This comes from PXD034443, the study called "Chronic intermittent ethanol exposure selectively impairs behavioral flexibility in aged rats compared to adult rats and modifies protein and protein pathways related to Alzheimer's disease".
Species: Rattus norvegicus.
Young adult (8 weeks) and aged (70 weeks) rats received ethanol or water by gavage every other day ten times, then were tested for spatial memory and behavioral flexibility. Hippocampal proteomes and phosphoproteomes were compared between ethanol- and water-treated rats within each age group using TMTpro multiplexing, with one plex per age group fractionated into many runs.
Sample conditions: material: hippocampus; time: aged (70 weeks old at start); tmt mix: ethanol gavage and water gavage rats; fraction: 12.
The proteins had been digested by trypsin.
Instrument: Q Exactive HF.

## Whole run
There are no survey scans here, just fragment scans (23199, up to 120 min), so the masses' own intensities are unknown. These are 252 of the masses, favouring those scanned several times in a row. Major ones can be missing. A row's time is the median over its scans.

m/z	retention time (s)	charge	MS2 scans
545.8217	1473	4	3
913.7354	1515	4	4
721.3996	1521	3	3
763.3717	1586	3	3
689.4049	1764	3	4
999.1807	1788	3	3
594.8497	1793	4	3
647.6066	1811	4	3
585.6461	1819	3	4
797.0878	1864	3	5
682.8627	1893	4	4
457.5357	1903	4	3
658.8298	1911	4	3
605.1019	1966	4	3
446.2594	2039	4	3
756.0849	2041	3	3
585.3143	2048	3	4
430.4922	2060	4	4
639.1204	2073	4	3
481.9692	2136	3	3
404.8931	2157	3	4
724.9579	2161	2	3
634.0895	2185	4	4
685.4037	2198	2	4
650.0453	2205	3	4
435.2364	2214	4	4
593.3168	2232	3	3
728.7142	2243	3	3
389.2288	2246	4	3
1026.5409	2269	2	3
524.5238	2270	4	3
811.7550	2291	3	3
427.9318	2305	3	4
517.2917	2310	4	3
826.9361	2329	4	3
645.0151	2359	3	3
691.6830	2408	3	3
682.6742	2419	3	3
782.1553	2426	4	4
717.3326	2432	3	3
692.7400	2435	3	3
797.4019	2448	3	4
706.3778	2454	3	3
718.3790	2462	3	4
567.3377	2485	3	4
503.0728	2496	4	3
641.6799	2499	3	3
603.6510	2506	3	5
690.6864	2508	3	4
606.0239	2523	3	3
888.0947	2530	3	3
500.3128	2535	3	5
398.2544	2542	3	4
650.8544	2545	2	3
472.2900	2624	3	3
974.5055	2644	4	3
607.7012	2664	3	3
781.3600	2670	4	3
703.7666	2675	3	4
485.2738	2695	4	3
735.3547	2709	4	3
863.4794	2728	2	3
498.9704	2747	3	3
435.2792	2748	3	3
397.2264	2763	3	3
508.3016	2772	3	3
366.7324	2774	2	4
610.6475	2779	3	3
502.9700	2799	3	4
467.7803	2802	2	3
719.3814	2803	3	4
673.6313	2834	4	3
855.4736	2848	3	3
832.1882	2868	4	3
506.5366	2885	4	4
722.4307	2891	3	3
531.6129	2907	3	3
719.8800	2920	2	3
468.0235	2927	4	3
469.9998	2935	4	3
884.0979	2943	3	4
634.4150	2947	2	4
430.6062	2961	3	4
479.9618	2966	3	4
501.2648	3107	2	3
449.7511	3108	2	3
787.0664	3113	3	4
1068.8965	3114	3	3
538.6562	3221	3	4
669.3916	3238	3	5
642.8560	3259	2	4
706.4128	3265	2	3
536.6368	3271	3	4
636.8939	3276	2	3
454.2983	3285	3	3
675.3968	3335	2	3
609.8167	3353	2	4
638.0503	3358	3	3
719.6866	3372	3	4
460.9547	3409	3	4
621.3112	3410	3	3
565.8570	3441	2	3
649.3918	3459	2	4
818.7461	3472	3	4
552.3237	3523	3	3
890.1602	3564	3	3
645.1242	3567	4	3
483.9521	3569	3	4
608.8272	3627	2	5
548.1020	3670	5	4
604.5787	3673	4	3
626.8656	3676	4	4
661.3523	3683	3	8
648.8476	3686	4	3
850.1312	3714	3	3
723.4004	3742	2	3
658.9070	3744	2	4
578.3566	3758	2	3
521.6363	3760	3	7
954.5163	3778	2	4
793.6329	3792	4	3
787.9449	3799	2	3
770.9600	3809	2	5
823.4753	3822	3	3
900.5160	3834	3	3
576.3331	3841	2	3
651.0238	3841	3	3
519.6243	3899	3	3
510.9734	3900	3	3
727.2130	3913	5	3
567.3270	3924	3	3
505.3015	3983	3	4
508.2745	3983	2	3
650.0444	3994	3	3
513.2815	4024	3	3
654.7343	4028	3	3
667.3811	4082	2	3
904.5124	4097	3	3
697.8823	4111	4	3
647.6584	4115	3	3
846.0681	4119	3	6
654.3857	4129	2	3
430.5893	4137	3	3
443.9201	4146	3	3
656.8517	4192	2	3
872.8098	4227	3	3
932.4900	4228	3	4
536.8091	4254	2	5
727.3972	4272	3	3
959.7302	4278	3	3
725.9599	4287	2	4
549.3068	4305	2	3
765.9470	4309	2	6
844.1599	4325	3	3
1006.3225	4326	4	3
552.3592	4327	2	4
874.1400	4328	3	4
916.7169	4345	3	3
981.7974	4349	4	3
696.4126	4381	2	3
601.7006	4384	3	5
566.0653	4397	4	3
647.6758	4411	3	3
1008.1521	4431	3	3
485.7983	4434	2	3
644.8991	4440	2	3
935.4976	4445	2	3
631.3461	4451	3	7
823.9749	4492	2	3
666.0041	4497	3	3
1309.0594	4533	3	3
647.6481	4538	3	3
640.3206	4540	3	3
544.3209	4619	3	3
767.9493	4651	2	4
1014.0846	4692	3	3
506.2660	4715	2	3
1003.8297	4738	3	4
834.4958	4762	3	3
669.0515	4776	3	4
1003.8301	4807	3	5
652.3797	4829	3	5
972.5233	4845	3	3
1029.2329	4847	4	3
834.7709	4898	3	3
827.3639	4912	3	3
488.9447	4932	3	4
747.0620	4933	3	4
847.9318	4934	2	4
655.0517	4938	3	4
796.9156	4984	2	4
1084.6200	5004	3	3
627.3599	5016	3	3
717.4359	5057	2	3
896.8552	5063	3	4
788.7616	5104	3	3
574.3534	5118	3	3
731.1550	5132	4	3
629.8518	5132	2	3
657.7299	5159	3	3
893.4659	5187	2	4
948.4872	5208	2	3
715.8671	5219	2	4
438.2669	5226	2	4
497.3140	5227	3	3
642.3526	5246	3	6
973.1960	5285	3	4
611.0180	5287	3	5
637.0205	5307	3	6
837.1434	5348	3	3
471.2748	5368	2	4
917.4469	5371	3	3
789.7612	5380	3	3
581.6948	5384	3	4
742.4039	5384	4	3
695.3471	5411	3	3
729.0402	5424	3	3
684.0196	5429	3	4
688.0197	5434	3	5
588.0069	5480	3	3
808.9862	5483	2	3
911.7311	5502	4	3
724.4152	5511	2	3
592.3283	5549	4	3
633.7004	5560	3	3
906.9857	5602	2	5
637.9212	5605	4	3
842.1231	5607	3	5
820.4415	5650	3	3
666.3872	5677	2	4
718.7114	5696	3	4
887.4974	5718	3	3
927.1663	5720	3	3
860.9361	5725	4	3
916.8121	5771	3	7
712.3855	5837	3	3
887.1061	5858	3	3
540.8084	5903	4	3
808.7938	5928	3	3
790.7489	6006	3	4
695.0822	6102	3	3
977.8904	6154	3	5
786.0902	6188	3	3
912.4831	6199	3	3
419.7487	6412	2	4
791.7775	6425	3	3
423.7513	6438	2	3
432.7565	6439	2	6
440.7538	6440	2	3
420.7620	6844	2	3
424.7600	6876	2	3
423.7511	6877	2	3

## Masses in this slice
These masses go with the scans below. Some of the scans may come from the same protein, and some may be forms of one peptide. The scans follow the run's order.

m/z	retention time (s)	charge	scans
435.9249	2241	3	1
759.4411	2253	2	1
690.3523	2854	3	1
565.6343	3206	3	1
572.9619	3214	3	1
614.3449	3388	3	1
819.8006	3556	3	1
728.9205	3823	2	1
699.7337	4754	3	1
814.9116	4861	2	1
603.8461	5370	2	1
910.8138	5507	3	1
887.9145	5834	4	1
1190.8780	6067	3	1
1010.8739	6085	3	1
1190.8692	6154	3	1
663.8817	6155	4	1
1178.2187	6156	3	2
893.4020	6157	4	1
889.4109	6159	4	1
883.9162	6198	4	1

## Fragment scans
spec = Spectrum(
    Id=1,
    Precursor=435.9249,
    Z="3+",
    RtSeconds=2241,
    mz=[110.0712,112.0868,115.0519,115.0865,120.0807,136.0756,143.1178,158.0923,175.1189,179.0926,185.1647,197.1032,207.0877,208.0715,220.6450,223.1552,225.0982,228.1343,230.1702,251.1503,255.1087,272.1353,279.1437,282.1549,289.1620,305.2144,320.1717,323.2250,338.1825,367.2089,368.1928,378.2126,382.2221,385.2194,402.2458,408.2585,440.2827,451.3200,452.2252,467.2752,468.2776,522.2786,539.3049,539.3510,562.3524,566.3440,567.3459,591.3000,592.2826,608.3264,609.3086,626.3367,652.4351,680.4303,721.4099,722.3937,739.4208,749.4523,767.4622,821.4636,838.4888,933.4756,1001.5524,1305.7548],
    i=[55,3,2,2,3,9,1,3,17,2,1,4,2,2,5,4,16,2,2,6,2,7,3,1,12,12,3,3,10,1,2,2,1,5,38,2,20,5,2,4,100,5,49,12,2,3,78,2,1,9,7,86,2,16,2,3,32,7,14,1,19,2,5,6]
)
First choice: (+304.21)-YVISHLNR
ID confidence: 0.99
Protein: Rho GTPase-activating protein 35 (Arhgap35, P81128)
Fragment matches:
m/z 110.0712: imm(H)
m/z 112.0868: imm(R-NH3)
m/z 136.0756: imm(Y)
m/z 158.0923: y1-NH3
m/z 175.1189: y1
m/z 197.1032: internal SH-CO
m/z 207.0877: internal SH-H2O
m/z 223.1552: internal HL-CO
m/z 225.0982: internal SH
m/z 228.1343: internal LN
m/z 251.1503: internal HL
m/z 272.1353: y2-NH3
m/z 289.1620: y2
m/z 305.2144: whole tag
m/z 320.1717: internal ISH-H2O
m/z 338.1825: internal ISH
m/z 385.2194: y3-NH3
m/z 402.2458: y3
m/z 440.2827: a1
m/z 452.2252: internal SHLN
m/z 468.2776: b1
m/z 522.2786: y4-NH3
m/z 539.3049: y4
m/z 539.3510: a2
m/z 567.3459: b2
m/z 608.3264: y5-H2O
m/z 609.3086: y5-NH3
m/z 626.3367: y5
m/z 652.4351: a3
m/z 680.4303: b3
m/z 721.4099: y6-H2O
m/z 722.3937: y6-NH3
m/z 739.4208: y6
m/z 749.4523: b4-H2O
m/z 767.4622: b4
m/z 821.4636: y7-NH3
m/z 838.4888: y7
m/z 1305.7548: precursor

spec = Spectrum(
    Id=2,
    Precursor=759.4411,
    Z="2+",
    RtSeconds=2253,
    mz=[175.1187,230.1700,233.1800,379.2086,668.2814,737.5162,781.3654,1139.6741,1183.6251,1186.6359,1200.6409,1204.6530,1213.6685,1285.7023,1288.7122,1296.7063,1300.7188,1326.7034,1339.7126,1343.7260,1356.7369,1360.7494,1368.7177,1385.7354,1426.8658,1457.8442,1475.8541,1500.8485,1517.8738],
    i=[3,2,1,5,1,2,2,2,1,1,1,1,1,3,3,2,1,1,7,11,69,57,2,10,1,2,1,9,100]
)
First choice: (+304.21)-K(+304.21)IC(+57.02)EGFR
ID confidence: 0.90
Protein: V-type proton ATPase 116 kDa subunit a 1 (Atp6v0a1, P25286)
Fragment matches:
m/z 175.1187: y1
m/z 379.2086: y3
m/z 668.2814: y5
m/z 737.5162: b1
m/z 781.3654: y6
m/z 1139.6741: b4
m/z 1517.8738: precursor

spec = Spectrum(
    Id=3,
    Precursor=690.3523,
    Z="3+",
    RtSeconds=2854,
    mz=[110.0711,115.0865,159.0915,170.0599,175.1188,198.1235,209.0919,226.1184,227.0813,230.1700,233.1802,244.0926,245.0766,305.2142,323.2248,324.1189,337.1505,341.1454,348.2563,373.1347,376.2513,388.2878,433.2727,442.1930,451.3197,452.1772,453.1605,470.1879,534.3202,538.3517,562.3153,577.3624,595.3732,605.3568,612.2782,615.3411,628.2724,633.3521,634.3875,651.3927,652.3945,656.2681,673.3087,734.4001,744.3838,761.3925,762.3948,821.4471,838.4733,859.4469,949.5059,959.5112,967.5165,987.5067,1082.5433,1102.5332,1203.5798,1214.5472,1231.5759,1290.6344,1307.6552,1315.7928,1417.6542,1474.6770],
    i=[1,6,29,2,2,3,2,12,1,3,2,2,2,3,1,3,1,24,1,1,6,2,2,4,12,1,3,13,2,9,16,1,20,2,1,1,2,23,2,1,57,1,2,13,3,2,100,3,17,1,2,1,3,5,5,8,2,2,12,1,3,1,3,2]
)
First choice: (+304.21)-AGEAEPQDEWGGSK(+304.21)
ID confidence: 0.99
Protein: Neurabin-1 (Ppp1r9a, O35867)
Fragment matches:
m/z 159.0915: imm(W)
m/z 198.1235: internal PQ-CO
m/z 226.1184: internal PQ
m/z 244.0926: internal QD
m/z 245.0766: internal DE
m/z 305.2142: whole tag
m/z 341.1454: internal PQD
m/z 348.2563: a1
m/z 373.1347: internal QDE
m/z 376.2513: b1
m/z 433.2727: b2
m/z 451.3197: y1
m/z 470.1879: internal EPQD
m/z 534.3202: a3
m/z 538.3517: y2
m/z 562.3153: b3
m/z 577.3624: y3-H2O
m/z 595.3732: y3
m/z 605.3568: a4
m/z 615.3411: b4-H2O
m/z 633.3521: b4
m/z 634.3875: y4-H2O
m/z 652.3945: y4
m/z 656.2681: internal PQDEW
m/z 734.4001: a5
m/z 744.3838: b5-H2O
m/z 762.3948: b5
m/z 821.4471: y5-NH3
m/z 838.4733: y5
m/z 859.4469: b6
m/z 949.5059: y6-H2O
m/z 959.5112: a7
m/z 967.5165: y6
m/z 987.5067: b7
m/z 1082.5433: y7
m/z 1102.5332: b8
m/z 1203.5798: a9
m/z 1214.5472: b9-NH3
m/z 1231.5759: b9
m/z 1290.6344: y9-NH3
m/z 1307.6552: y9
m/z 1417.6542: b10
m/z 1474.6770: b11

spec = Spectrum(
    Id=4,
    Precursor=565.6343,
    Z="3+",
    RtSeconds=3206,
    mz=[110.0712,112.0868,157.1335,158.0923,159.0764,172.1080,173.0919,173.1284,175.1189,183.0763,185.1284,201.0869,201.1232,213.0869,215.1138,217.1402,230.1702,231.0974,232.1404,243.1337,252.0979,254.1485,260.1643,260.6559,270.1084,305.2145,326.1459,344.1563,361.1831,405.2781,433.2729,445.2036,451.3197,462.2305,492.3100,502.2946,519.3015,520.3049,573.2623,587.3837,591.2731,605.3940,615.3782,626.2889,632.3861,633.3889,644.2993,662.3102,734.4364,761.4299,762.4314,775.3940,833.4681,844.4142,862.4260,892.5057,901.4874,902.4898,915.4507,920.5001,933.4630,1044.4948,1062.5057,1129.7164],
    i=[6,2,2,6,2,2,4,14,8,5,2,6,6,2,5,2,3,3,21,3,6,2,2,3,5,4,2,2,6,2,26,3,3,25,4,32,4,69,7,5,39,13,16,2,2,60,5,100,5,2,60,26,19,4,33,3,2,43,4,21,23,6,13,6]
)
First choice: (+304.21)-QSLEASLAETEGR
ID confidence: 0.99
Protein: Keratin, type I cytoskeletal 10 (KRT10, P13645, Homo sapiens) (or a close relative), a common contaminant
Fragment matches:
m/z 112.0868: imm(R-NH3)
m/z 157.1335: internal LA-CO
m/z 158.0923: y1-NH3
m/z 159.0764: internal AS
m/z 173.0919: internal EA-CO
m/z 173.1284: internal SL-CO
m/z 175.1189: y1
m/z 183.0763: internal EA-H2O
m/z 185.1284: internal LA
m/z 201.0869: internal EA
m/z 201.1232: internal SL
m/z 213.0869: internal ET-H2O
m/z 215.1138: y2-NH3
m/z 231.0974: internal ET
m/z 232.1404: y2
m/z 243.1337: internal LE
m/z 305.2145: whole tag
m/z 344.1563: y3-NH3
m/z 361.1831: y3
m/z 405.2781: a1
m/z 433.2729: b1
m/z 445.2036: y4-NH3
m/z 462.2305: y4
m/z 492.3100: a2
m/z 502.2946: b2-H2O
m/z 520.3049: b2
m/z 573.2623: y5-H2O
m/z 591.2731: y5
m/z 605.3940: a3
m/z 615.3782: b3-H2O
m/z 633.3889: b3
m/z 644.2993: y6-H2O
m/z 662.3102: y6
m/z 734.4364: a4
m/z 762.4314: b4
m/z 775.3940: y7
m/z 833.4681: b5
m/z 844.4142: y8-H2O
m/z 862.4260: y8
m/z 892.5057: a6
m/z 902.4898: b6-H2O
m/z 915.4507: y9-H2O
m/z 920.5001: b6
m/z 933.4630: y9
m/z 1044.4948: y10-H2O
m/z 1062.5057: y10

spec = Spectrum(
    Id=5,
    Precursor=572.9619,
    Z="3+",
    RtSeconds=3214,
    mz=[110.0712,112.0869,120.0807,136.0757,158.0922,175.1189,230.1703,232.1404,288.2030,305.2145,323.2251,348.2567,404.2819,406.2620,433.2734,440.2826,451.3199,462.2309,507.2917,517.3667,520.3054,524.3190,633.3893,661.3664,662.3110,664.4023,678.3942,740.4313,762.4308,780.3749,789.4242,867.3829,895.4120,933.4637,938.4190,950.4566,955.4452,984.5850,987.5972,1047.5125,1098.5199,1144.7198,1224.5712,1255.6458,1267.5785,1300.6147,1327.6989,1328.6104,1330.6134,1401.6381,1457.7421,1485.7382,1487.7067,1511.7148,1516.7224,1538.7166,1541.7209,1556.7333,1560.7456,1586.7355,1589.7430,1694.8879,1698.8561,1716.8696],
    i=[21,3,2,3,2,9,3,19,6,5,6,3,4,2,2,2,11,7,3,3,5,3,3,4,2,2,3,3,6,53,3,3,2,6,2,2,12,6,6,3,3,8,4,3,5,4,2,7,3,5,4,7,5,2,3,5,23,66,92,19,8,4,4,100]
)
First choice: (+304.21)-QSLEASLAETEGR plus a sodium ion in place of a proton (+21.982 Da), site not determined
ID confidence: 0.40
Protein: Keratin, type I cytoskeletal 10 (KRT10, P13645, Homo sapiens) (or a close relative), a common contaminant, if the peptide is right
Fragment matches:
m/z 112.0869: imm(R-NH3)
m/z 158.0922: y1-NH3
m/z 175.1189: y1
m/z 232.1404: y2
m/z 305.2145: whole tag
m/z 433.2734: b1
m/z 462.2309: y4
m/z 520.3054: b2
m/z 633.3893: b3
m/z 662.3110: y6
m/z 933.4637: y9
m/z 1255.6458: b9
m/z 1267.5785: y12-NH3
m/z 1457.7421: a11
m/z 1485.7382: b11
m/z 1716.8696: precursor

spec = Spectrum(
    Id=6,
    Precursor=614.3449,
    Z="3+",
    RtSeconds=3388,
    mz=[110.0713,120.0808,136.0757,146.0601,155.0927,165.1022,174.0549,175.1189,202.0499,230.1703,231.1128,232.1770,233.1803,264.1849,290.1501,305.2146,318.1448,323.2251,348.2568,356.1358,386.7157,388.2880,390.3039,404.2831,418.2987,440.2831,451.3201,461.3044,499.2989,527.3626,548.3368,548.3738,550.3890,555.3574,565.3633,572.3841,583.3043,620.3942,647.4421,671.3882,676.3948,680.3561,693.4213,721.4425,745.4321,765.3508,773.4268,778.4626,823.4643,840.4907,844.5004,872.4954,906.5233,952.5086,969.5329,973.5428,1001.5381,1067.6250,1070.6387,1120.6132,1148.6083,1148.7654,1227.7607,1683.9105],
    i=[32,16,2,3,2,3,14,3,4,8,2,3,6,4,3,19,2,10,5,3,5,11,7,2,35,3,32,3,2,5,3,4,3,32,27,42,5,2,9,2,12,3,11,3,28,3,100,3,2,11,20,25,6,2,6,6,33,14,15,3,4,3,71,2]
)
First choice: (+304.21)-LHW(+31.99)VEFQNK(+304.21)
ID confidence: 0.90
Protein: V-type proton ATPase 116 kDa subunit a 1 (Atp6v0a1, P25286)
Fragment matches:
m/z 110.0713: imm(H)
m/z 120.0808: imm(F)
m/z 290.1501: internal W(+31.99)V-CO
m/z 305.2146: whole tag
m/z 318.1448: internal W(+31.99)V
m/z 356.1358: internal HW(+31.99)
m/z 390.3039: a1
m/z 418.2987: b1
m/z 451.3201: y1
m/z 527.3626: a2
m/z 548.3368: y2-NH3
m/z 555.3574: b2
m/z 565.3633: y2
m/z 676.3948: y3-NH3
m/z 693.4213: y3
m/z 745.4321: a3
m/z 773.4268: b3
m/z 823.4643: y4-NH3
m/z 840.4907: y4
m/z 844.5004: a4
m/z 872.4954: b4
m/z 952.5086: y5-NH3
m/z 969.5329: y5
m/z 973.5428: a5
m/z 1001.5381: b5
m/z 1120.6132: a6
m/z 1148.6083: b6

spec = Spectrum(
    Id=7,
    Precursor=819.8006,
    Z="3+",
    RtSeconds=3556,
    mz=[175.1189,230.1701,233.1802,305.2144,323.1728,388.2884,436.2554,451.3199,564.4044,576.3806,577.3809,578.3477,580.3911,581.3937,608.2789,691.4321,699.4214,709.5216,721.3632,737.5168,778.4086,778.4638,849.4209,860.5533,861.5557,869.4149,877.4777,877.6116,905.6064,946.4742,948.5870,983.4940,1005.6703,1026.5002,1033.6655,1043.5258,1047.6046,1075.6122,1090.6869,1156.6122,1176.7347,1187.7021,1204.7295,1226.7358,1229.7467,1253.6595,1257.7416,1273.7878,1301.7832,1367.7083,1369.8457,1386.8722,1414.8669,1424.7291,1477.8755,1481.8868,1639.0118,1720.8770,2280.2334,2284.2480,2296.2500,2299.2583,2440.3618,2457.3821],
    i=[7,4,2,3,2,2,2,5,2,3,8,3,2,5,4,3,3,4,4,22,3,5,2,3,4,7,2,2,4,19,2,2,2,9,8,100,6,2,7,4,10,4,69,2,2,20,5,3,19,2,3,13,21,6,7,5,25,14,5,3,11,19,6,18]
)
First choice: (+304.21)-K(+304.21)PAQGNPLPPQIFNGDR
ID confidence: 0.99
Protein: SH3 domain binding glutamate-rich protein like 2 (Sh3bgrl2, A0ABK0LV52)
Fragment matches:
m/z 175.1189: y1
m/z 305.2144: whole tag
m/z 323.1728: internal PPQ
m/z 436.2554: internal LPPQ
m/z 608.2789: y5
m/z 699.4214: b8-NH3 2+
m/z 709.5216: a1
m/z 721.3632: y6
m/z 737.5168: b1
m/z 849.4209: y7
m/z 877.6116: a3
m/z 905.6064: b3
m/z 946.4742: y8
m/z 1005.6703: a4
m/z 1026.5002: y9-NH3
m/z 1033.6655: b4
m/z 1043.5258: y9
m/z 1047.6046: b14-NH3 2+
m/z 1075.6122: b15-H2O 2+
m/z 1090.6869: b5
m/z 1156.6122: y10
m/z 1176.7347: a6
m/z 1187.7021: b6-NH3
m/z 1204.7295: b6
m/z 1253.6595: y11
m/z 1273.7878: a7
m/z 1301.7832: b7
m/z 1367.7083: y12
m/z 1386.8722: a8
m/z 1414.8669: b8
m/z 1424.7291: y13
m/z 1720.8770: y16
m/z 2457.3821: precursor

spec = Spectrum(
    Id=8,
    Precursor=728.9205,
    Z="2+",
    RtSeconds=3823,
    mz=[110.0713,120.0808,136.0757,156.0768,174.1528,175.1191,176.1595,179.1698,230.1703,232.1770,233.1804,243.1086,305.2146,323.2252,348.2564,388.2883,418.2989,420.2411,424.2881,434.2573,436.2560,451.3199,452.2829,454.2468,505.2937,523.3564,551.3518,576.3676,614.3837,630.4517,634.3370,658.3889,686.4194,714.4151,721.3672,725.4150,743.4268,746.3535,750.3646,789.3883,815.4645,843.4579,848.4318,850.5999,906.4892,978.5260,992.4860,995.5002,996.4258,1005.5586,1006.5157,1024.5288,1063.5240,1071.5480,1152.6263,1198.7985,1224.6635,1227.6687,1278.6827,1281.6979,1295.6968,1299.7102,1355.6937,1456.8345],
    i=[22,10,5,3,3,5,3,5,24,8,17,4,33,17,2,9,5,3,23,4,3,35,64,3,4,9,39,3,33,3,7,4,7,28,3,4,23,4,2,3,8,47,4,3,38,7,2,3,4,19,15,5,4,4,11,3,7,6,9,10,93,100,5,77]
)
First choice: none found

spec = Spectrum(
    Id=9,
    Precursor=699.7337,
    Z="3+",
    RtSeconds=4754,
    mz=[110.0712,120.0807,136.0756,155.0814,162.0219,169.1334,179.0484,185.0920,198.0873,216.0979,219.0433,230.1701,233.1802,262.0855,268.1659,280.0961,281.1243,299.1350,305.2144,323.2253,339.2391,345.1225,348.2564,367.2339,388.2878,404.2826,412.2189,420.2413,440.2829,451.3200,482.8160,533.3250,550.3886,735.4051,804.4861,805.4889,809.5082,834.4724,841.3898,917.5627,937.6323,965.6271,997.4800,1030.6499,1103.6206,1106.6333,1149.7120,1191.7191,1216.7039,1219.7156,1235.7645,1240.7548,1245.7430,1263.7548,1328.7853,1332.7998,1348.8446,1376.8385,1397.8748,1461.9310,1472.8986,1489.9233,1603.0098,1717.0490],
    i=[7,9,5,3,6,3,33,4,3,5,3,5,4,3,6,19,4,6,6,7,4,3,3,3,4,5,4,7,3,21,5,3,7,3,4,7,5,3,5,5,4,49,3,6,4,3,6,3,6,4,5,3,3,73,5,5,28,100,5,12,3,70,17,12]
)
First choice: (+304.21)-DLK(+304.21)PSNLLLNTTC(+57.02)
ID confidence: 0.60
Also possible: (+304.21)-DLK(+304.21)PSNLLINTTC(+57.02) [0.35]
Protein: Mitogen-activated protein kinase 1 (Mapk1, P63086) (or a close relative)
Fragment matches (top candidate):
m/z 179.0484: y1
m/z 185.0920: internal PS
m/z 198.0873: internal NT-H2O
m/z 216.0979: internal NT
m/z 262.0855: y2-H2O
m/z 280.0961: y2
m/z 281.1243: internal PSN-H2O
m/z 299.1350: internal PSN
m/z 305.2144: whole tag
m/z 412.2189: internal PSNL
m/z 420.2413: b1
m/z 533.3250: b2
m/z 937.6323: a3
m/z 965.6271: b3
m/z 1149.7120: b5
m/z 1235.7645: a6
m/z 1245.7430: b6-H2O
m/z 1263.7548: b6
m/z 1348.8446: a7
m/z 1376.8385: b7
m/z 1461.9310: a8
m/z 1472.8986: b8-NH3
m/z 1489.9233: b8
m/z 1603.0098: b9
m/z 1717.0490: b10

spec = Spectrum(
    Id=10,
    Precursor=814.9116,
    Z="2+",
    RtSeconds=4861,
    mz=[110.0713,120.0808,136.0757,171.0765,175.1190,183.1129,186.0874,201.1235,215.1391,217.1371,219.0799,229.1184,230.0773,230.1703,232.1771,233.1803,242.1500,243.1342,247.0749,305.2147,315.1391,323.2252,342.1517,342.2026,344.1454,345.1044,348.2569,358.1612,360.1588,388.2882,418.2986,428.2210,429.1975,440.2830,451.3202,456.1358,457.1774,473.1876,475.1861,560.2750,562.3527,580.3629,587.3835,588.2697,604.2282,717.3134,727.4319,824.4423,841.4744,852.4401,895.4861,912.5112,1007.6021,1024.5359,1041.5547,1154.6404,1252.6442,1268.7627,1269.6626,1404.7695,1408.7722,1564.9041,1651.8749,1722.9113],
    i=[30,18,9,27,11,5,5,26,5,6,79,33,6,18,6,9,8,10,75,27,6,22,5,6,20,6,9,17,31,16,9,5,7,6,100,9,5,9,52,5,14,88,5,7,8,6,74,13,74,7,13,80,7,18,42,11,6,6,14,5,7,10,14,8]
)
First choice: DMIDLEANFEK(+304.21)
ID confidence: 0.99
Protein: V-type proton ATPase 116 kDa subunit a 1 (Atp6v0a1, P25286)
Fragment matches:
m/z 120.0808: imm(F)
m/z 186.0874: internal AN
m/z 201.1235: internal ID-CO
m/z 215.1391: internal LE-CO
m/z 219.0799: a2
m/z 229.1184: internal ID
m/z 243.1342: internal LE
m/z 247.0749: b2
m/z 305.2147: whole tag
m/z 342.1517: b3-H2O
m/z 342.2026: internal IDL
m/z 358.1612: internal DLE
m/z 360.1588: b3
m/z 429.1975: internal DLEA
m/z 451.3202: y1
m/z 457.1774: b4-H2O
m/z 475.1861: b4
m/z 560.2750: a5
m/z 562.3527: y2-H2O
m/z 580.3629: y2
m/z 588.2697: b5
m/z 717.3134: b6
m/z 727.4319: y3
m/z 824.4423: y4-NH3
m/z 841.4744: y4
m/z 895.4861: y5-NH3
m/z 912.5112: y5
m/z 1024.5359: y6-NH3
m/z 1041.5547: y6
m/z 1154.6404: y7
m/z 1252.6442: y8-NH3
m/z 1269.6626: y8

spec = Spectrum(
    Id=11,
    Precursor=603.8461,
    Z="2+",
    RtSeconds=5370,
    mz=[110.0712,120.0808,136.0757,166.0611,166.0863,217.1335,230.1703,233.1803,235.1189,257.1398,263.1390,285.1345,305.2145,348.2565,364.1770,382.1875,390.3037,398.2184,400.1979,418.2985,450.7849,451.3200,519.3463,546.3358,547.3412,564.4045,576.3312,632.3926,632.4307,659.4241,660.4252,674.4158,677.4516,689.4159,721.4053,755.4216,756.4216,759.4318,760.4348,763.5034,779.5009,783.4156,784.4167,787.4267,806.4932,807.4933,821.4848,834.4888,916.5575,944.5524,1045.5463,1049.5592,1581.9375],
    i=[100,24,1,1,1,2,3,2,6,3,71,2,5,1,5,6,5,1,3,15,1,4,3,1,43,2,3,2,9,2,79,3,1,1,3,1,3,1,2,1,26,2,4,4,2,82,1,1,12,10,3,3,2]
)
First choice: (+304.21)-LELFHPF
ID confidence: 0.98
Protein: Rho GTPase-activating protein 35 (Arhgap35, P81128)
Fragment matches:
m/z 110.0712: imm(H)
m/z 120.0808: imm(F)
m/z 166.0863: y1
m/z 235.1189: internal HP
m/z 257.1398: internal FH-CO
m/z 263.1390: y2
m/z 285.1345: internal FH
m/z 305.2145: whole tag
m/z 382.1875: y3-H2O
m/z 390.3037: a1
m/z 398.2184: internal LFH
m/z 400.1979: y3
m/z 418.2985: b1
m/z 519.3463: a2
m/z 547.3412: b2
m/z 632.4307: a3
m/z 660.4252: b3
m/z 779.5009: a4
m/z 807.4933: b4
m/z 916.5575: a5
m/z 944.5524: b5

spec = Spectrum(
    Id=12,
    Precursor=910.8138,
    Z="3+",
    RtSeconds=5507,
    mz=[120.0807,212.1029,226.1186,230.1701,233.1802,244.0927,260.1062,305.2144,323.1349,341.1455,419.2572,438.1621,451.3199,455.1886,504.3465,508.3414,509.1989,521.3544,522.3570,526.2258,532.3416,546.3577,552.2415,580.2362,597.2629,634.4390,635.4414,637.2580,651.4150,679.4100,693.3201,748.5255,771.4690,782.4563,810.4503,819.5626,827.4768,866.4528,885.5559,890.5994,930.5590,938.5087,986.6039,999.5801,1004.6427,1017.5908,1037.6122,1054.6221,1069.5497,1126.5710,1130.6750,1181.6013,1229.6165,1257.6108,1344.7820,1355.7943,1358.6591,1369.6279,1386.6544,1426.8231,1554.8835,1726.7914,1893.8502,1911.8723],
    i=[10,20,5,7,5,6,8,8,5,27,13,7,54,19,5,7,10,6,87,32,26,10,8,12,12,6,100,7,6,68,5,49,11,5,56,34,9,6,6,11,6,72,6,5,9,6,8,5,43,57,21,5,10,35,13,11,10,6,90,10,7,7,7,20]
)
First choice: (+304.21)-NLFMQMGMEPNENAAIIAK(+304.21)
ID confidence: 0.99
Protein: Neurabin-1 (Ppp1r9a, O35867)
Fragment matches:
m/z 120.0807: imm(F)
m/z 212.1029: internal PN
m/z 244.0927: internal NE
m/z 260.1062: internal MQ
m/z 305.2144: whole tag
m/z 323.1349: internal EPN-H2O
m/z 341.1455: internal EPN
m/z 419.2572: b1
m/z 451.3199: y1
m/z 455.1886: internal PNEN
m/z 504.3465: a2
m/z 522.3570: y2
m/z 526.2258: internal PNENA
m/z 532.3416: b2
m/z 597.2629: internal PNENAA
m/z 635.4414: y3
m/z 651.4150: a3
m/z 679.4100: b3
m/z 748.5255: y4
m/z 782.4563: a4
m/z 810.4503: b4
m/z 819.5626: y5
m/z 890.5994: y6
m/z 938.5087: b5
m/z 1004.6427: y7
m/z 1069.5497: b6
m/z 1126.5710: b7
m/z 1229.6165: a8
m/z 1257.6108: b8
m/z 1344.7820: y10
m/z 1358.6591: a9
m/z 1369.6279: b9-NH3
m/z 1386.6544: b9
m/z 1726.7914: b12
m/z 1893.8502: b14-H2O
m/z 1911.8723: b14

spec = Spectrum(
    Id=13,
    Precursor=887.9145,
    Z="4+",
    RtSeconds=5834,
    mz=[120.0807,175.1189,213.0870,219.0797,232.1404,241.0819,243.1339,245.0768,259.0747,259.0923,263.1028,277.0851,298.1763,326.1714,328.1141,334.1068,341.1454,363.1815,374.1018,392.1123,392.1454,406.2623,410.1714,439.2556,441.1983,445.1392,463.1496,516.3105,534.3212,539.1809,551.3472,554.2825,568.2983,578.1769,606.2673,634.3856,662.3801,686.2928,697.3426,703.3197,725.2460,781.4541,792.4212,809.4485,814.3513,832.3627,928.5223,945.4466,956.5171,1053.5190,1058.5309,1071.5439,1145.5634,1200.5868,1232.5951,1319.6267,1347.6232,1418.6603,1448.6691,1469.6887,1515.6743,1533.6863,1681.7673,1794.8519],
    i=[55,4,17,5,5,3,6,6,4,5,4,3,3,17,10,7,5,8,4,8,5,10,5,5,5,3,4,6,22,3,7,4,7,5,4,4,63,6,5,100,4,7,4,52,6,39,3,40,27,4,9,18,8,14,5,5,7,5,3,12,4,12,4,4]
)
First choice: (+304.21)-TQQFFDEM(+15.99)ADPDLLEESSSLLEPNEMGR
ID confidence: 0.99
Protein: V-type proton ATPase 116 kDa subunit a 1 (Atp6v0a1, P25286)
Fragment matches:
m/z 120.0807: imm(F)
m/z 175.1189: y1
m/z 213.0870: internal DP
m/z 219.0797: internal M(+15.99)A
m/z 232.1404: y2
m/z 241.0819: internal EE-H2O
m/z 243.1339: internal LE
m/z 245.0768: internal DE
m/z 259.0747: internal EM(+15.99)-H2O
m/z 259.0923: internal EE
m/z 263.1028: internal FD
m/z 277.0851: internal EM(+15.99)
m/z 326.1714: internal PDL
m/z 328.1141: internal DPD
m/z 334.1068: internal M(+15.99)AD
m/z 341.1454: internal EPN
m/z 363.1815: y3
m/z 374.1018: internal DEM(+15.99)-H2O
m/z 392.1123: internal DEM(+15.99)
m/z 392.1454: internal FDE
m/z 406.2623: b1
m/z 410.1714: internal FFD
m/z 439.2556: internal PDLL
m/z 441.1983: internal DPDL
m/z 463.1496: internal DEM(+15.99)A
m/z 516.3105: b2-H2O
m/z 534.3212: b2
m/z 539.1809: internal FDEM(+15.99)
m/z 568.2983: internal PDLLE
m/z 606.2673: y5
m/z 634.3856: a3
m/z 662.3801: b3
m/z 686.2928: y6-NH3
m/z 697.3426: internal PDLLEE
m/z 703.3197: y6
m/z 781.4541: a4
m/z 792.4212: b4-NH3
m/z 809.4485: b4
m/z 814.3513: y7-H2O
m/z 832.3627: y7
m/z 928.5223: a5
m/z 945.4466: y8
m/z 956.5171: b5
m/z 1058.5309: y9
m/z 1071.5439: b6
m/z 1145.5634: y10
m/z 1200.5868: b7
m/z 1232.5951: y11
m/z 1319.6267: y12
m/z 1347.6232: b8
m/z 1418.6603: b9
m/z 1448.6691: y13
m/z 1469.6887: b10-CH4SO
m/z 1515.6743: b10-H2O
m/z 1533.6863: b10
m/z 1681.7673: b12-CH4SO
m/z 1794.8519: b13-CH4SO

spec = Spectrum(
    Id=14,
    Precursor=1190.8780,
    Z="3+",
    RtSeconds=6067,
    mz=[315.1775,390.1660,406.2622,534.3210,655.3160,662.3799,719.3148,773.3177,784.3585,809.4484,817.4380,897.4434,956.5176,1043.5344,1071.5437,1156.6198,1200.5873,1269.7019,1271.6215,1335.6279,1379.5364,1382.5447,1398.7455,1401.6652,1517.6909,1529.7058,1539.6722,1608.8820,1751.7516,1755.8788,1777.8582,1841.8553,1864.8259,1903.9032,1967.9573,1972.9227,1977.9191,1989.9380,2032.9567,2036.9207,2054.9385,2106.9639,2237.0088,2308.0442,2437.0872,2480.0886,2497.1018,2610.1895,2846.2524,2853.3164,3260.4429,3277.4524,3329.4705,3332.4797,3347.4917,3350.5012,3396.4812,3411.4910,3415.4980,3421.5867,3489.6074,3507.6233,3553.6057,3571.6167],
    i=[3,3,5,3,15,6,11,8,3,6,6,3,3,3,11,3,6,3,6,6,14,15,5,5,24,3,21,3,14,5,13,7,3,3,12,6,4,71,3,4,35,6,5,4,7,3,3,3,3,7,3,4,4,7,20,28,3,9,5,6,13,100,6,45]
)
Against scan 13, this peptide measures about 21.98 Da heavier. Shared peaks include that scan's b1, b2, b3, b4, b5, b6 and b7.
First choice: (+304.21)-TQQFFDEMADPDLLEESSSLLEPNEM(+15.99)GR plus a sodium ion in place of a proton (+21.982 Da), site not determined
ID confidence: 0.85
Protein: V-type proton ATPase 116 kDa subunit a 1 (Atp6v0a1, P25286)
Fragment matches:
m/z 315.1775: y3-CH4SO
m/z 406.2622: b1
m/z 534.3210: b2
m/z 655.3160: y6-CH4SO
m/z 662.3799: b3
m/z 719.3148: y6
m/z 784.3585: y7-CH4SO
m/z 809.4484: b4
m/z 897.4434: y8-CH4SO
m/z 956.5176: b5
m/z 1071.5437: b6
m/z 1200.5873: b7
m/z 1271.6215: y12-CH4SO
m/z 1335.6279: y12
m/z 1517.6909: b10
m/z 1529.7058: y14-CH4SO
m/z 1751.7516: b12
m/z 1755.8788: y16-CH4SO
m/z 1864.8259: b13
m/z 1977.9191: b14
m/z 1989.9380: y18-CH4SO
m/z 2036.9207: y18-NH3
m/z 2106.9639: b15
m/z 2480.0886: b19-NH3
m/z 2497.1018: b19
m/z 2610.1895: b20
m/z 3396.4812: b27

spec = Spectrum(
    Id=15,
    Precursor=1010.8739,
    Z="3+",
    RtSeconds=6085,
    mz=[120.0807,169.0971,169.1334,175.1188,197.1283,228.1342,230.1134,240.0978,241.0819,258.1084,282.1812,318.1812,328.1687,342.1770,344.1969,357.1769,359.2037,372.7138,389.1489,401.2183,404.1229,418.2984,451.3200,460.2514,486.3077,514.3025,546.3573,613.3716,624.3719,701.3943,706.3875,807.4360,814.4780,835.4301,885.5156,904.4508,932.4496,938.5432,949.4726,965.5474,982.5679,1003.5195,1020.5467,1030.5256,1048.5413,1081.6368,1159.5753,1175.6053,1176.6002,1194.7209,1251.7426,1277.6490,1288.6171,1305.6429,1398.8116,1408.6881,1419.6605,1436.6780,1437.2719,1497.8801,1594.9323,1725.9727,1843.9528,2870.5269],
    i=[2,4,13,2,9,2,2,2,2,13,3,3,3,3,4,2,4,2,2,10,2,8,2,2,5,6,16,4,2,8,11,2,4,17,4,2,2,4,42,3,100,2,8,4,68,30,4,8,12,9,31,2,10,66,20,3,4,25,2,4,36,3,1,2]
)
First choice: (+304.21)-LQC(+57.02)ENVQEMPVFGIVPAIIQTPSR
ID confidence: 0.99
Protein: ADAM metallopeptidase domain 9 (Adam9, A0ABK0LPS1)
Fragment matches:
m/z 120.0807: imm(F)
m/z 169.0971: internal PA
m/z 169.1334: internal PV-CO
m/z 175.1188: y1
m/z 197.1283: internal PV
m/z 228.1342: internal VQ
m/z 230.1134: internal QT
m/z 240.0978: internal QE-H2O
m/z 258.1084: internal QE
m/z 282.1812: internal PAI
m/z 318.1812: internal FGI
m/z 328.1687: internal MPV
m/z 342.1770: y3-NH3
m/z 344.1969: internal PVF
m/z 357.1769: internal VQE
m/z 359.2037: y3
m/z 389.1489: internal QEM
m/z 401.2183: internal PVFG
m/z 404.1229: internal C(+57.02)EN
m/z 418.2984: b1
m/z 460.2514: y4
m/z 514.3025: internal PVFGI
m/z 546.3573: b2
m/z 613.3716: internal PVFGIV
m/z 624.3719: internal PAIIQT
m/z 701.3943: y6
m/z 706.3875: b3
m/z 807.4360: a4
m/z 814.4780: y7
m/z 835.4301: b4
m/z 885.5156: y8
m/z 932.4496: b5-NH3
m/z 949.4726: b5
m/z 965.5474: y9-NH3
m/z 982.5679: y9
m/z 1020.5467: a6
m/z 1030.5256: b6-H2O
m/z 1048.5413: b6
m/z 1081.6368: y10
m/z 1159.5753: b7-NH3
m/z 1176.6002: b7
m/z 1194.7209: y11
m/z 1251.7426: y12
m/z 1277.6490: a8
m/z 1288.6171: b8-NH3
m/z 1305.6429: b8
m/z 1398.8116: y13
m/z 1408.6881: a9
m/z 1419.6605: b9-NH3
m/z 1436.6780: b9
m/z 1497.8801: y14
m/z 1594.9323: y15
m/z 1725.9727: y16

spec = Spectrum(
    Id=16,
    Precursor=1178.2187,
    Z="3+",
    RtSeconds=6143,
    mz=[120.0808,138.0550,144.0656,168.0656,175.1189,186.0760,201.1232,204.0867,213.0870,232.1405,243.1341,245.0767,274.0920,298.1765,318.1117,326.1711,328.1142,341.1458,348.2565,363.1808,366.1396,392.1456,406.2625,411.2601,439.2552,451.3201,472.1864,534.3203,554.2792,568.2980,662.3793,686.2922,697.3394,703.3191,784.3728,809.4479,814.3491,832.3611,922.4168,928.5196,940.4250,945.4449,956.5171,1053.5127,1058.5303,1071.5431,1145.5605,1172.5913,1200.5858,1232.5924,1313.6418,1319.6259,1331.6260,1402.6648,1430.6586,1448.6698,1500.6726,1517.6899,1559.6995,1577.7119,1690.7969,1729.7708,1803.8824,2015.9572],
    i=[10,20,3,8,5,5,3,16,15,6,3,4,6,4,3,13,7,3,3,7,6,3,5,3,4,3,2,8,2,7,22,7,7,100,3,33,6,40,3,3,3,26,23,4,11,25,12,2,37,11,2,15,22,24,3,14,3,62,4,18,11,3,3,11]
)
Compared with scan 13, the neutral mass is about 15.99 Da lighter. Shared peaks include that scan's y6, y7, y8, y9, y10, y11, y12 and y13. Moved by the same mass: scan 13's b8 to 1331.6260, b9 to 1402.6648, b10 to 1517.6899.
First choice: (+304.21)-TQQFFDEMADPDLLEESSSLLEPNEMGR
ID confidence: 0.99
Protein: V-type proton ATPase 116 kDa subunit a 1 (Atp6v0a1, P25286)
Fragment matches:
m/z 120.0808: imm(F)
m/z 175.1189: y1
m/z 201.1232: internal SL
m/z 213.0870: internal DP
m/z 232.1405: y2
m/z 243.1341: internal LE
m/z 245.0767: internal DE
m/z 318.1117: internal MAD
m/z 326.1711: internal PDL
m/z 328.1142: internal DPD
m/z 341.1458: internal EPN
m/z 363.1808: y3
m/z 392.1456: internal FDE
m/z 406.2625: b1
m/z 439.2552: internal PDLL
m/z 472.1864: internal PNEM
m/z 534.3203: b2
m/z 568.2980: internal PDLLE
m/z 662.3793: b3
m/z 686.2922: y6-NH3
m/z 697.3394: internal PDLLEE
m/z 703.3191: y6
m/z 809.4479: b4
m/z 814.3491: y7-H2O
m/z 832.3611: y7
m/z 928.5196: a5
m/z 945.4449: y8
m/z 956.5171: b5
m/z 1058.5303: y9
m/z 1071.5431: b6
m/z 1145.5605: y10
m/z 1172.5913: a7
m/z 1200.5858: b7
m/z 1232.5924: y11
m/z 1319.6259: y12
m/z 1331.6260: b8
m/z 1402.6648: b9
m/z 1430.6586: y13-H2O
m/z 1448.6698: y13
m/z 1500.6726: b10-NH3
m/z 1517.6899: b10
m/z 1559.6995: y14-H2O
m/z 1577.7119: y14
m/z 1690.7969: y15
m/z 1729.7708: b12
m/z 1803.8824: y16
m/z 2015.9572: y18

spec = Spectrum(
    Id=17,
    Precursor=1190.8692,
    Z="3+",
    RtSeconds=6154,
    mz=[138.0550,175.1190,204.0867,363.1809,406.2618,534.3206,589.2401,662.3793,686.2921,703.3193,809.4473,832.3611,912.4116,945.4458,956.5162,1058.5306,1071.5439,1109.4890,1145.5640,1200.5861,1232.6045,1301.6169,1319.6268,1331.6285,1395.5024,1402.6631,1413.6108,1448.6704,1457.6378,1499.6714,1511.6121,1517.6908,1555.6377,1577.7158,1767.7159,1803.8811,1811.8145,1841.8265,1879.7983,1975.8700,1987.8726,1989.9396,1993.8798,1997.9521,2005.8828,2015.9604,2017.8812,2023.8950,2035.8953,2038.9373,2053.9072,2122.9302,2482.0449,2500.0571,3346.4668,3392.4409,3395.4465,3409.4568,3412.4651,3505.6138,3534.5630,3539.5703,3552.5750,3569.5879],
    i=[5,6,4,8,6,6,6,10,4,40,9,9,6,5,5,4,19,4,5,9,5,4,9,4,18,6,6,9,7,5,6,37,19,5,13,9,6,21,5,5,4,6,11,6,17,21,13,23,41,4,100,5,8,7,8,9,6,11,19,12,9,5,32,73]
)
Relative to scan 16, this peptide measures about 37.95 Da heavier. Recurring here: that scan's y8, y9, y10, y11, y12, y13, y14 and y16. Shifted by that mass: that scan's b12 to 1767.7159, y18 to 2053.9072.
First choice: (+304.21)-TQQFFDEMADPDLLEESSSLLEPNEMGR with a calcium ion in place of two protons (+37.947 Da); the site is not settled
ID confidence: 0.90
Protein: V-type proton ATPase 116 kDa subunit a 1 (Atp6v0a1, P25286)
Fragment matches:
m/z 175.1190: y1
m/z 363.1809: y3
m/z 406.2618: b1
m/z 534.3206: b2
m/z 589.2401: y5-NH3
m/z 662.3793: b3
m/z 686.2921: y6-NH3
m/z 703.3193: y6
m/z 809.4473: b4
m/z 832.3611: y7
m/z 945.4458: y8
m/z 956.5162: b5
m/z 1058.5306: y9
m/z 1071.5439: b6
m/z 1145.5640: y10
m/z 1200.5861: b7
m/z 1232.6045: y11
m/z 1301.6169: y12-H2O
m/z 1319.6268: y12
m/z 1331.6285: b8
m/z 1402.6631: b9
m/z 1448.6704: y13
m/z 1499.6714: b10-H2O
m/z 1517.6908: b10
m/z 1577.7158: y14
m/z 1767.7159: b12
m/z 1803.8811: y16
m/z 1975.8700: b14-H2O
m/z 1993.8798: b14
m/z 2035.8953: y18-H2O
m/z 2053.9072: y18
m/z 2122.9302: b15
m/z 2482.0449: y22-H2O
m/z 2500.0571: y22

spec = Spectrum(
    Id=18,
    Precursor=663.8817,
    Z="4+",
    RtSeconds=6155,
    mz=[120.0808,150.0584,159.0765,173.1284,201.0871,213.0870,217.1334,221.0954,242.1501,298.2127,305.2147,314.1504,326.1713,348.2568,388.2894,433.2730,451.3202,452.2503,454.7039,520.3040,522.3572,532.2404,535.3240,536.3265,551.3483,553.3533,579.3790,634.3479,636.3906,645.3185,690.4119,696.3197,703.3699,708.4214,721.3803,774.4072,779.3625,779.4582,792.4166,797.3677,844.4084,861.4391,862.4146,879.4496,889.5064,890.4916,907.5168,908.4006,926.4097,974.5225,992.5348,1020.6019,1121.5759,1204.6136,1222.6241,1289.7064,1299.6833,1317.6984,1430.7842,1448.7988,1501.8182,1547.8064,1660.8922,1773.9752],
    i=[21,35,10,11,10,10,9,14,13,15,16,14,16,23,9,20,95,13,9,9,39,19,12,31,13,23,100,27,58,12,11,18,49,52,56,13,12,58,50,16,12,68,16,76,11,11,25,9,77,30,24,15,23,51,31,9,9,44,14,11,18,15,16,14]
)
First choice: (+304.21)-QSNSASLETLLALLQAEGAK(+304.21)
ID confidence: 0.99
Protein: VPS37B subunit of ESCRT-I (Vps37b, D3ZU64)
Fragment matches:
m/z 159.0765: internal SA
m/z 201.0871: internal AE
m/z 242.1501: internal LQ
m/z 298.2127: internal LLA
m/z 305.2147: whole tag
m/z 433.2730: b1
m/z 451.3202: y1
m/z 520.3040: b2
m/z 522.3572: y2
m/z 579.3790: y3
m/z 634.3479: b3
m/z 690.4119: y4-H2O
m/z 703.3699: b4-H2O
m/z 708.4214: y4
m/z 721.3803: b4
m/z 774.4072: b5-H2O
m/z 779.4582: y5
m/z 792.4166: b5
m/z 861.4391: b6-H2O
m/z 879.4496: b6
m/z 889.5064: y6-H2O
m/z 890.4916: y6-NH3
m/z 907.5168: y6
m/z 974.5225: b7-H2O
m/z 992.5348: b7
m/z 1020.6019: y7
m/z 1121.5759: b8
m/z 1204.6136: b9-H2O
m/z 1222.6241: b9
m/z 1317.6984: b10-H2O
m/z 1430.7842: b11-H2O
m/z 1448.7988: b11
m/z 1501.8182: b12-H2O

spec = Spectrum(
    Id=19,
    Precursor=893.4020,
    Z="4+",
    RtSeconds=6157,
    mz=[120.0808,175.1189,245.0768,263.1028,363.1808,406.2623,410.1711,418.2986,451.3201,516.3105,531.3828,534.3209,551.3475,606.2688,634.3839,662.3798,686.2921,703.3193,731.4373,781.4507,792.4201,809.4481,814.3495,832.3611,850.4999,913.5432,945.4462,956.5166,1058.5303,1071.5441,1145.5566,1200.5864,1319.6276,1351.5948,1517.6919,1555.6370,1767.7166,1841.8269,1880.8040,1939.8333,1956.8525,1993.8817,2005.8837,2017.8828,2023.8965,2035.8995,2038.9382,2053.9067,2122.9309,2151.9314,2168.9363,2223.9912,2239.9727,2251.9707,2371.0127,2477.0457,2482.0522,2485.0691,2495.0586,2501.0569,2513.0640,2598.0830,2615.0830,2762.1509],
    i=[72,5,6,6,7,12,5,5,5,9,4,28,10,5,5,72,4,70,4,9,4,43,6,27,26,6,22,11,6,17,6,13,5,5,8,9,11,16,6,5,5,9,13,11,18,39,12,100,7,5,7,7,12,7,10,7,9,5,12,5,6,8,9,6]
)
First choice: not identified

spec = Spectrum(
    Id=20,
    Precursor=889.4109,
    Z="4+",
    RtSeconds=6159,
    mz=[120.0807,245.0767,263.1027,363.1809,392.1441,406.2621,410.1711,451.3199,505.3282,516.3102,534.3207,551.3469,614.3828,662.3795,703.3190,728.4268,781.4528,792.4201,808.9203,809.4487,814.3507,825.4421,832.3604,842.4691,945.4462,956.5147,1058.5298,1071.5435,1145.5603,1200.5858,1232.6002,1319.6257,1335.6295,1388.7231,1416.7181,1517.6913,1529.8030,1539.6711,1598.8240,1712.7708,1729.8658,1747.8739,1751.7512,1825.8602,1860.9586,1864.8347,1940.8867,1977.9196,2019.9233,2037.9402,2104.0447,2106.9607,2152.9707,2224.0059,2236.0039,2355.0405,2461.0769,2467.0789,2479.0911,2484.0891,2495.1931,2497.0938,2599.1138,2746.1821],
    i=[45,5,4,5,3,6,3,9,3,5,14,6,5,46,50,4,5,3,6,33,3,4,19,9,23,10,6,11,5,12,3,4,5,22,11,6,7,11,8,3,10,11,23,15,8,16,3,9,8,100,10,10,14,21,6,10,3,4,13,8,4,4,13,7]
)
Against scan 14, the neutral mass is about 16.00 Da lighter. The peaks in common include scan 14's b6, b7, b10, b12, b13, b14, b15 and b19. Shifted by that mass: scan 14's y6 to 703.3190, y12 to 1319.6257.
First choice: (+304.21)-TQQFFDEMADPDLLEESSSLLEPNEMGR with a sodium ion in place of a proton (+21.982 Da) (unlocalised)
ID confidence: 0.90
Protein: V-type proton ATPase 116 kDa subunit a 1 (Atp6v0a1, P25286)
Fragment matches:
m/z 120.0807: imm(F)
m/z 245.0767: internal DE
m/z 263.1027: internal FD
m/z 363.1809: y3
m/z 392.1441: internal FDE
m/z 406.2621: b1
m/z 410.1711: internal FFD
m/z 516.3102: b2-H2O
m/z 534.3207: b2
m/z 662.3795: b3
m/z 703.3190: y6
m/z 781.4528: a4
m/z 792.4201: b4-NH3
m/z 809.4487: b4
m/z 814.3507: y7-H2O
m/z 832.3604: y7
m/z 945.4462: y8
m/z 956.5147: b5
m/z 1058.5298: y9
m/z 1071.5435: b6
m/z 1145.5603: y10
m/z 1200.5858: b7
m/z 1232.6002: y11
m/z 1319.6257: y12
m/z 1517.6913: b10
m/z 1751.7512: b12
m/z 1864.8347: b13
m/z 1940.8867: y17
m/z 1977.9196: b14
m/z 2019.9233: y18-H2O
m/z 2037.9402: y18
m/z 2106.9607: b15
m/z 2152.9707: y19
m/z 2224.0059: y20
m/z 2236.0039: b16
m/z 2355.0405: y21
m/z 2467.0789: y22-NH3
m/z 2479.0911: b19-H2O
m/z 2484.0891: y22
m/z 2497.0938: b19
m/z 2599.1138: y23
m/z 2746.1821: y24

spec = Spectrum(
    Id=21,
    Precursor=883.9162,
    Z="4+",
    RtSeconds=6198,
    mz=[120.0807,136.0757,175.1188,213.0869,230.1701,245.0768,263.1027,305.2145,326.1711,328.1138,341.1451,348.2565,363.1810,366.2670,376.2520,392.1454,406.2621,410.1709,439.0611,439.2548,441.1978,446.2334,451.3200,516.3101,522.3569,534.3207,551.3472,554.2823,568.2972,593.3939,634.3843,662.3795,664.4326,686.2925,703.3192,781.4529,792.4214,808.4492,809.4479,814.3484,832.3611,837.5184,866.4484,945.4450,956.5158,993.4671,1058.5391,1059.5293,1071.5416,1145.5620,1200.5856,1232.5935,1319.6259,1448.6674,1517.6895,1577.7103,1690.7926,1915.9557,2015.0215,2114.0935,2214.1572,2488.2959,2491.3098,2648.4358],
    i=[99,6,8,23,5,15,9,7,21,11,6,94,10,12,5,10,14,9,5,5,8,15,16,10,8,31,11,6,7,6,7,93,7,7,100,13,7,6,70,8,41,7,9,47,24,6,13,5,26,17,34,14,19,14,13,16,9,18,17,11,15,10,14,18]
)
The same neutral mass as scan 16, in a different charge state. Shared peaks include scan 16's y8, y9, y10, y11, y12, y13, y14 and y15.
First choice: (+304.21)-TQQFFDEMADPDLLEESSSLLEPNEMGR
ID confidence: 0.99
Protein: V-type proton ATPase 116 kDa subunit a 1 (Atp6v0a1, P25286)
Fragment matches:
m/z 120.0807: imm(F)
m/z 175.1188: y1
m/z 213.0869: internal DP
m/z 245.0768: internal DE
m/z 263.1027: internal FD
m/z 305.2145: whole tag
m/z 326.1711: internal PDL
m/z 328.1138: internal DPD
m/z 341.1451: internal EPN
m/z 363.1810: y3
m/z 392.1454: internal FDE
m/z 406.2621: b1
m/z 410.1709: internal FFD
m/z 439.2548: internal PDLL
m/z 441.1978: internal DPDL
m/z 516.3101: b2-H2O
m/z 534.3207: b2
m/z 568.2972: internal PDLLE
m/z 634.3843: a3
m/z 662.3795: b3
m/z 686.2925: y6-NH3
m/z 703.3192: y6
m/z 781.4529: a4
m/z 792.4214: b4-NH3
m/z 809.4479: b4
m/z 814.3484: y7-H2O
m/z 832.3611: y7
m/z 945.4450: y8
m/z 956.5158: b5
m/z 1058.5391: y9
m/z 1071.5416: b6
m/z 1145.5620: y10
m/z 1200.5856: b7
m/z 1232.5935: y11
m/z 1319.6259: y12
m/z 1448.6674: y13
m/z 1517.6895: b10
m/z 1577.7103: y14
m/z 1690.7926: y15

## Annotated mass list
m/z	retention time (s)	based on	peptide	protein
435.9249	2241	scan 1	(+304.21)-YVISHLNR	Arhgap35
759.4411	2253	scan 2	(+304.21)-K(+304.21)IC(+57.02)EGFR	Atp6v0a1
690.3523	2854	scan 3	(+304.21)-AGEAEPQDEWGGSK(+304.21)	Ppp1r9a
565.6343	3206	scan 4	(+304.21)-QSLEASLAETEGR	KRT10 of Homo sapiens (or a close relative), a contaminant
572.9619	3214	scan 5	(+304.21)-QSLEASLAETEGR + a sodium ion in place of a proton (+21.982 Da) (site open) (only a guess)	KRT10 of Homo sapiens (or a close relative), a contaminant, if the peptide is right
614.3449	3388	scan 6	(+304.21)-LHW(+31.99)VEFQNK(+304.21)	Atp6v0a1
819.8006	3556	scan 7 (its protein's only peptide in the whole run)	(+304.21)-K(+304.21)PAQGNPLPPQIFNGDR	Sh3bgrl2 (rests on one peptide)
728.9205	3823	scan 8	unlabelled	-
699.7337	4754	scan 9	(+304.21)-DLK(+304.21)PSNLLLNTTC(+57.02) (I or L uncertain)	Mapk1 (or a close relative)
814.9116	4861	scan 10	DMIDLEANFEK(+304.21)	Atp6v0a1
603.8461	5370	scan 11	(+304.21)-LELFHPF	Arhgap35
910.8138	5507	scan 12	(+304.21)-NLFMQMGMEPNENAAIIAK(+304.21)	Ppp1r9a
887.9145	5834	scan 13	(+304.21)-TQQFFDEM(+15.99)ADPDLLEESSSLLEPNEMGR	Atp6v0a1
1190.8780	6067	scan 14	(+304.21)-TQQFFDEMADPDLLEESSSLLEPNEM(+15.99)GR plus a sodium ion in place of a proton (+21.982 Da), site not determined	Atp6v0a1
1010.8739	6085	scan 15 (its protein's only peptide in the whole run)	(+304.21)-LQC(+57.02)ENVQEMPVFGIVPAIIQTPSR	Adam9 (rests on one peptide)
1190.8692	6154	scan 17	(+304.21)-TQQFFDEMADPDLLEESSSLLEPNEMGR, carrying a calcium ion in place of two protons (+37.947 Da) at an undetermined site	Atp6v0a1
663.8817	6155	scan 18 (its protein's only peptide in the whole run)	(+304.21)-QSNSASLETLLALLQAEGAK(+304.21)	Vps37b (rests on one peptide)
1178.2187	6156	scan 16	(+304.21)-TQQFFDEMADPDLLEESSSLLEPNEMGR	Atp6v0a1
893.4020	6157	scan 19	unlabelled	-
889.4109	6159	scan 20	(+304.21)-TQQFFDEMADPDLLEESSSLLEPNEMGR, carrying a sodium ion in place of a proton (+21.982 Da) at an undetermined site	Atp6v0a1
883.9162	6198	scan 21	(+304.21)-TQQFFDEMADPDLLEESSSLLEPNEMGR	Atp6v0a1

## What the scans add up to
- Scans 1 and 11: 2 peptides of Rho GTPase-activating protein 35 (Arhgap35, P81128). These scans cover residues 931-937 and 1374-1381 of its 1499 residues.
- Scans 2, 6, 10, 13, 14, 16, 17, 20 and 21: 4 peptides of V-type proton ATPase 116 kDa subunit a 1 (Atp6v0a1, P25286). These scans cover residues 93-103, 135-162, 235-241 and 806-814 of its 838 residues.
- Scans 3 and 12: 2 peptides of Neurabin-1 (Ppp1r9a, O35867). These scans cover residues 68-86 and 166-179 of its 1095 residues.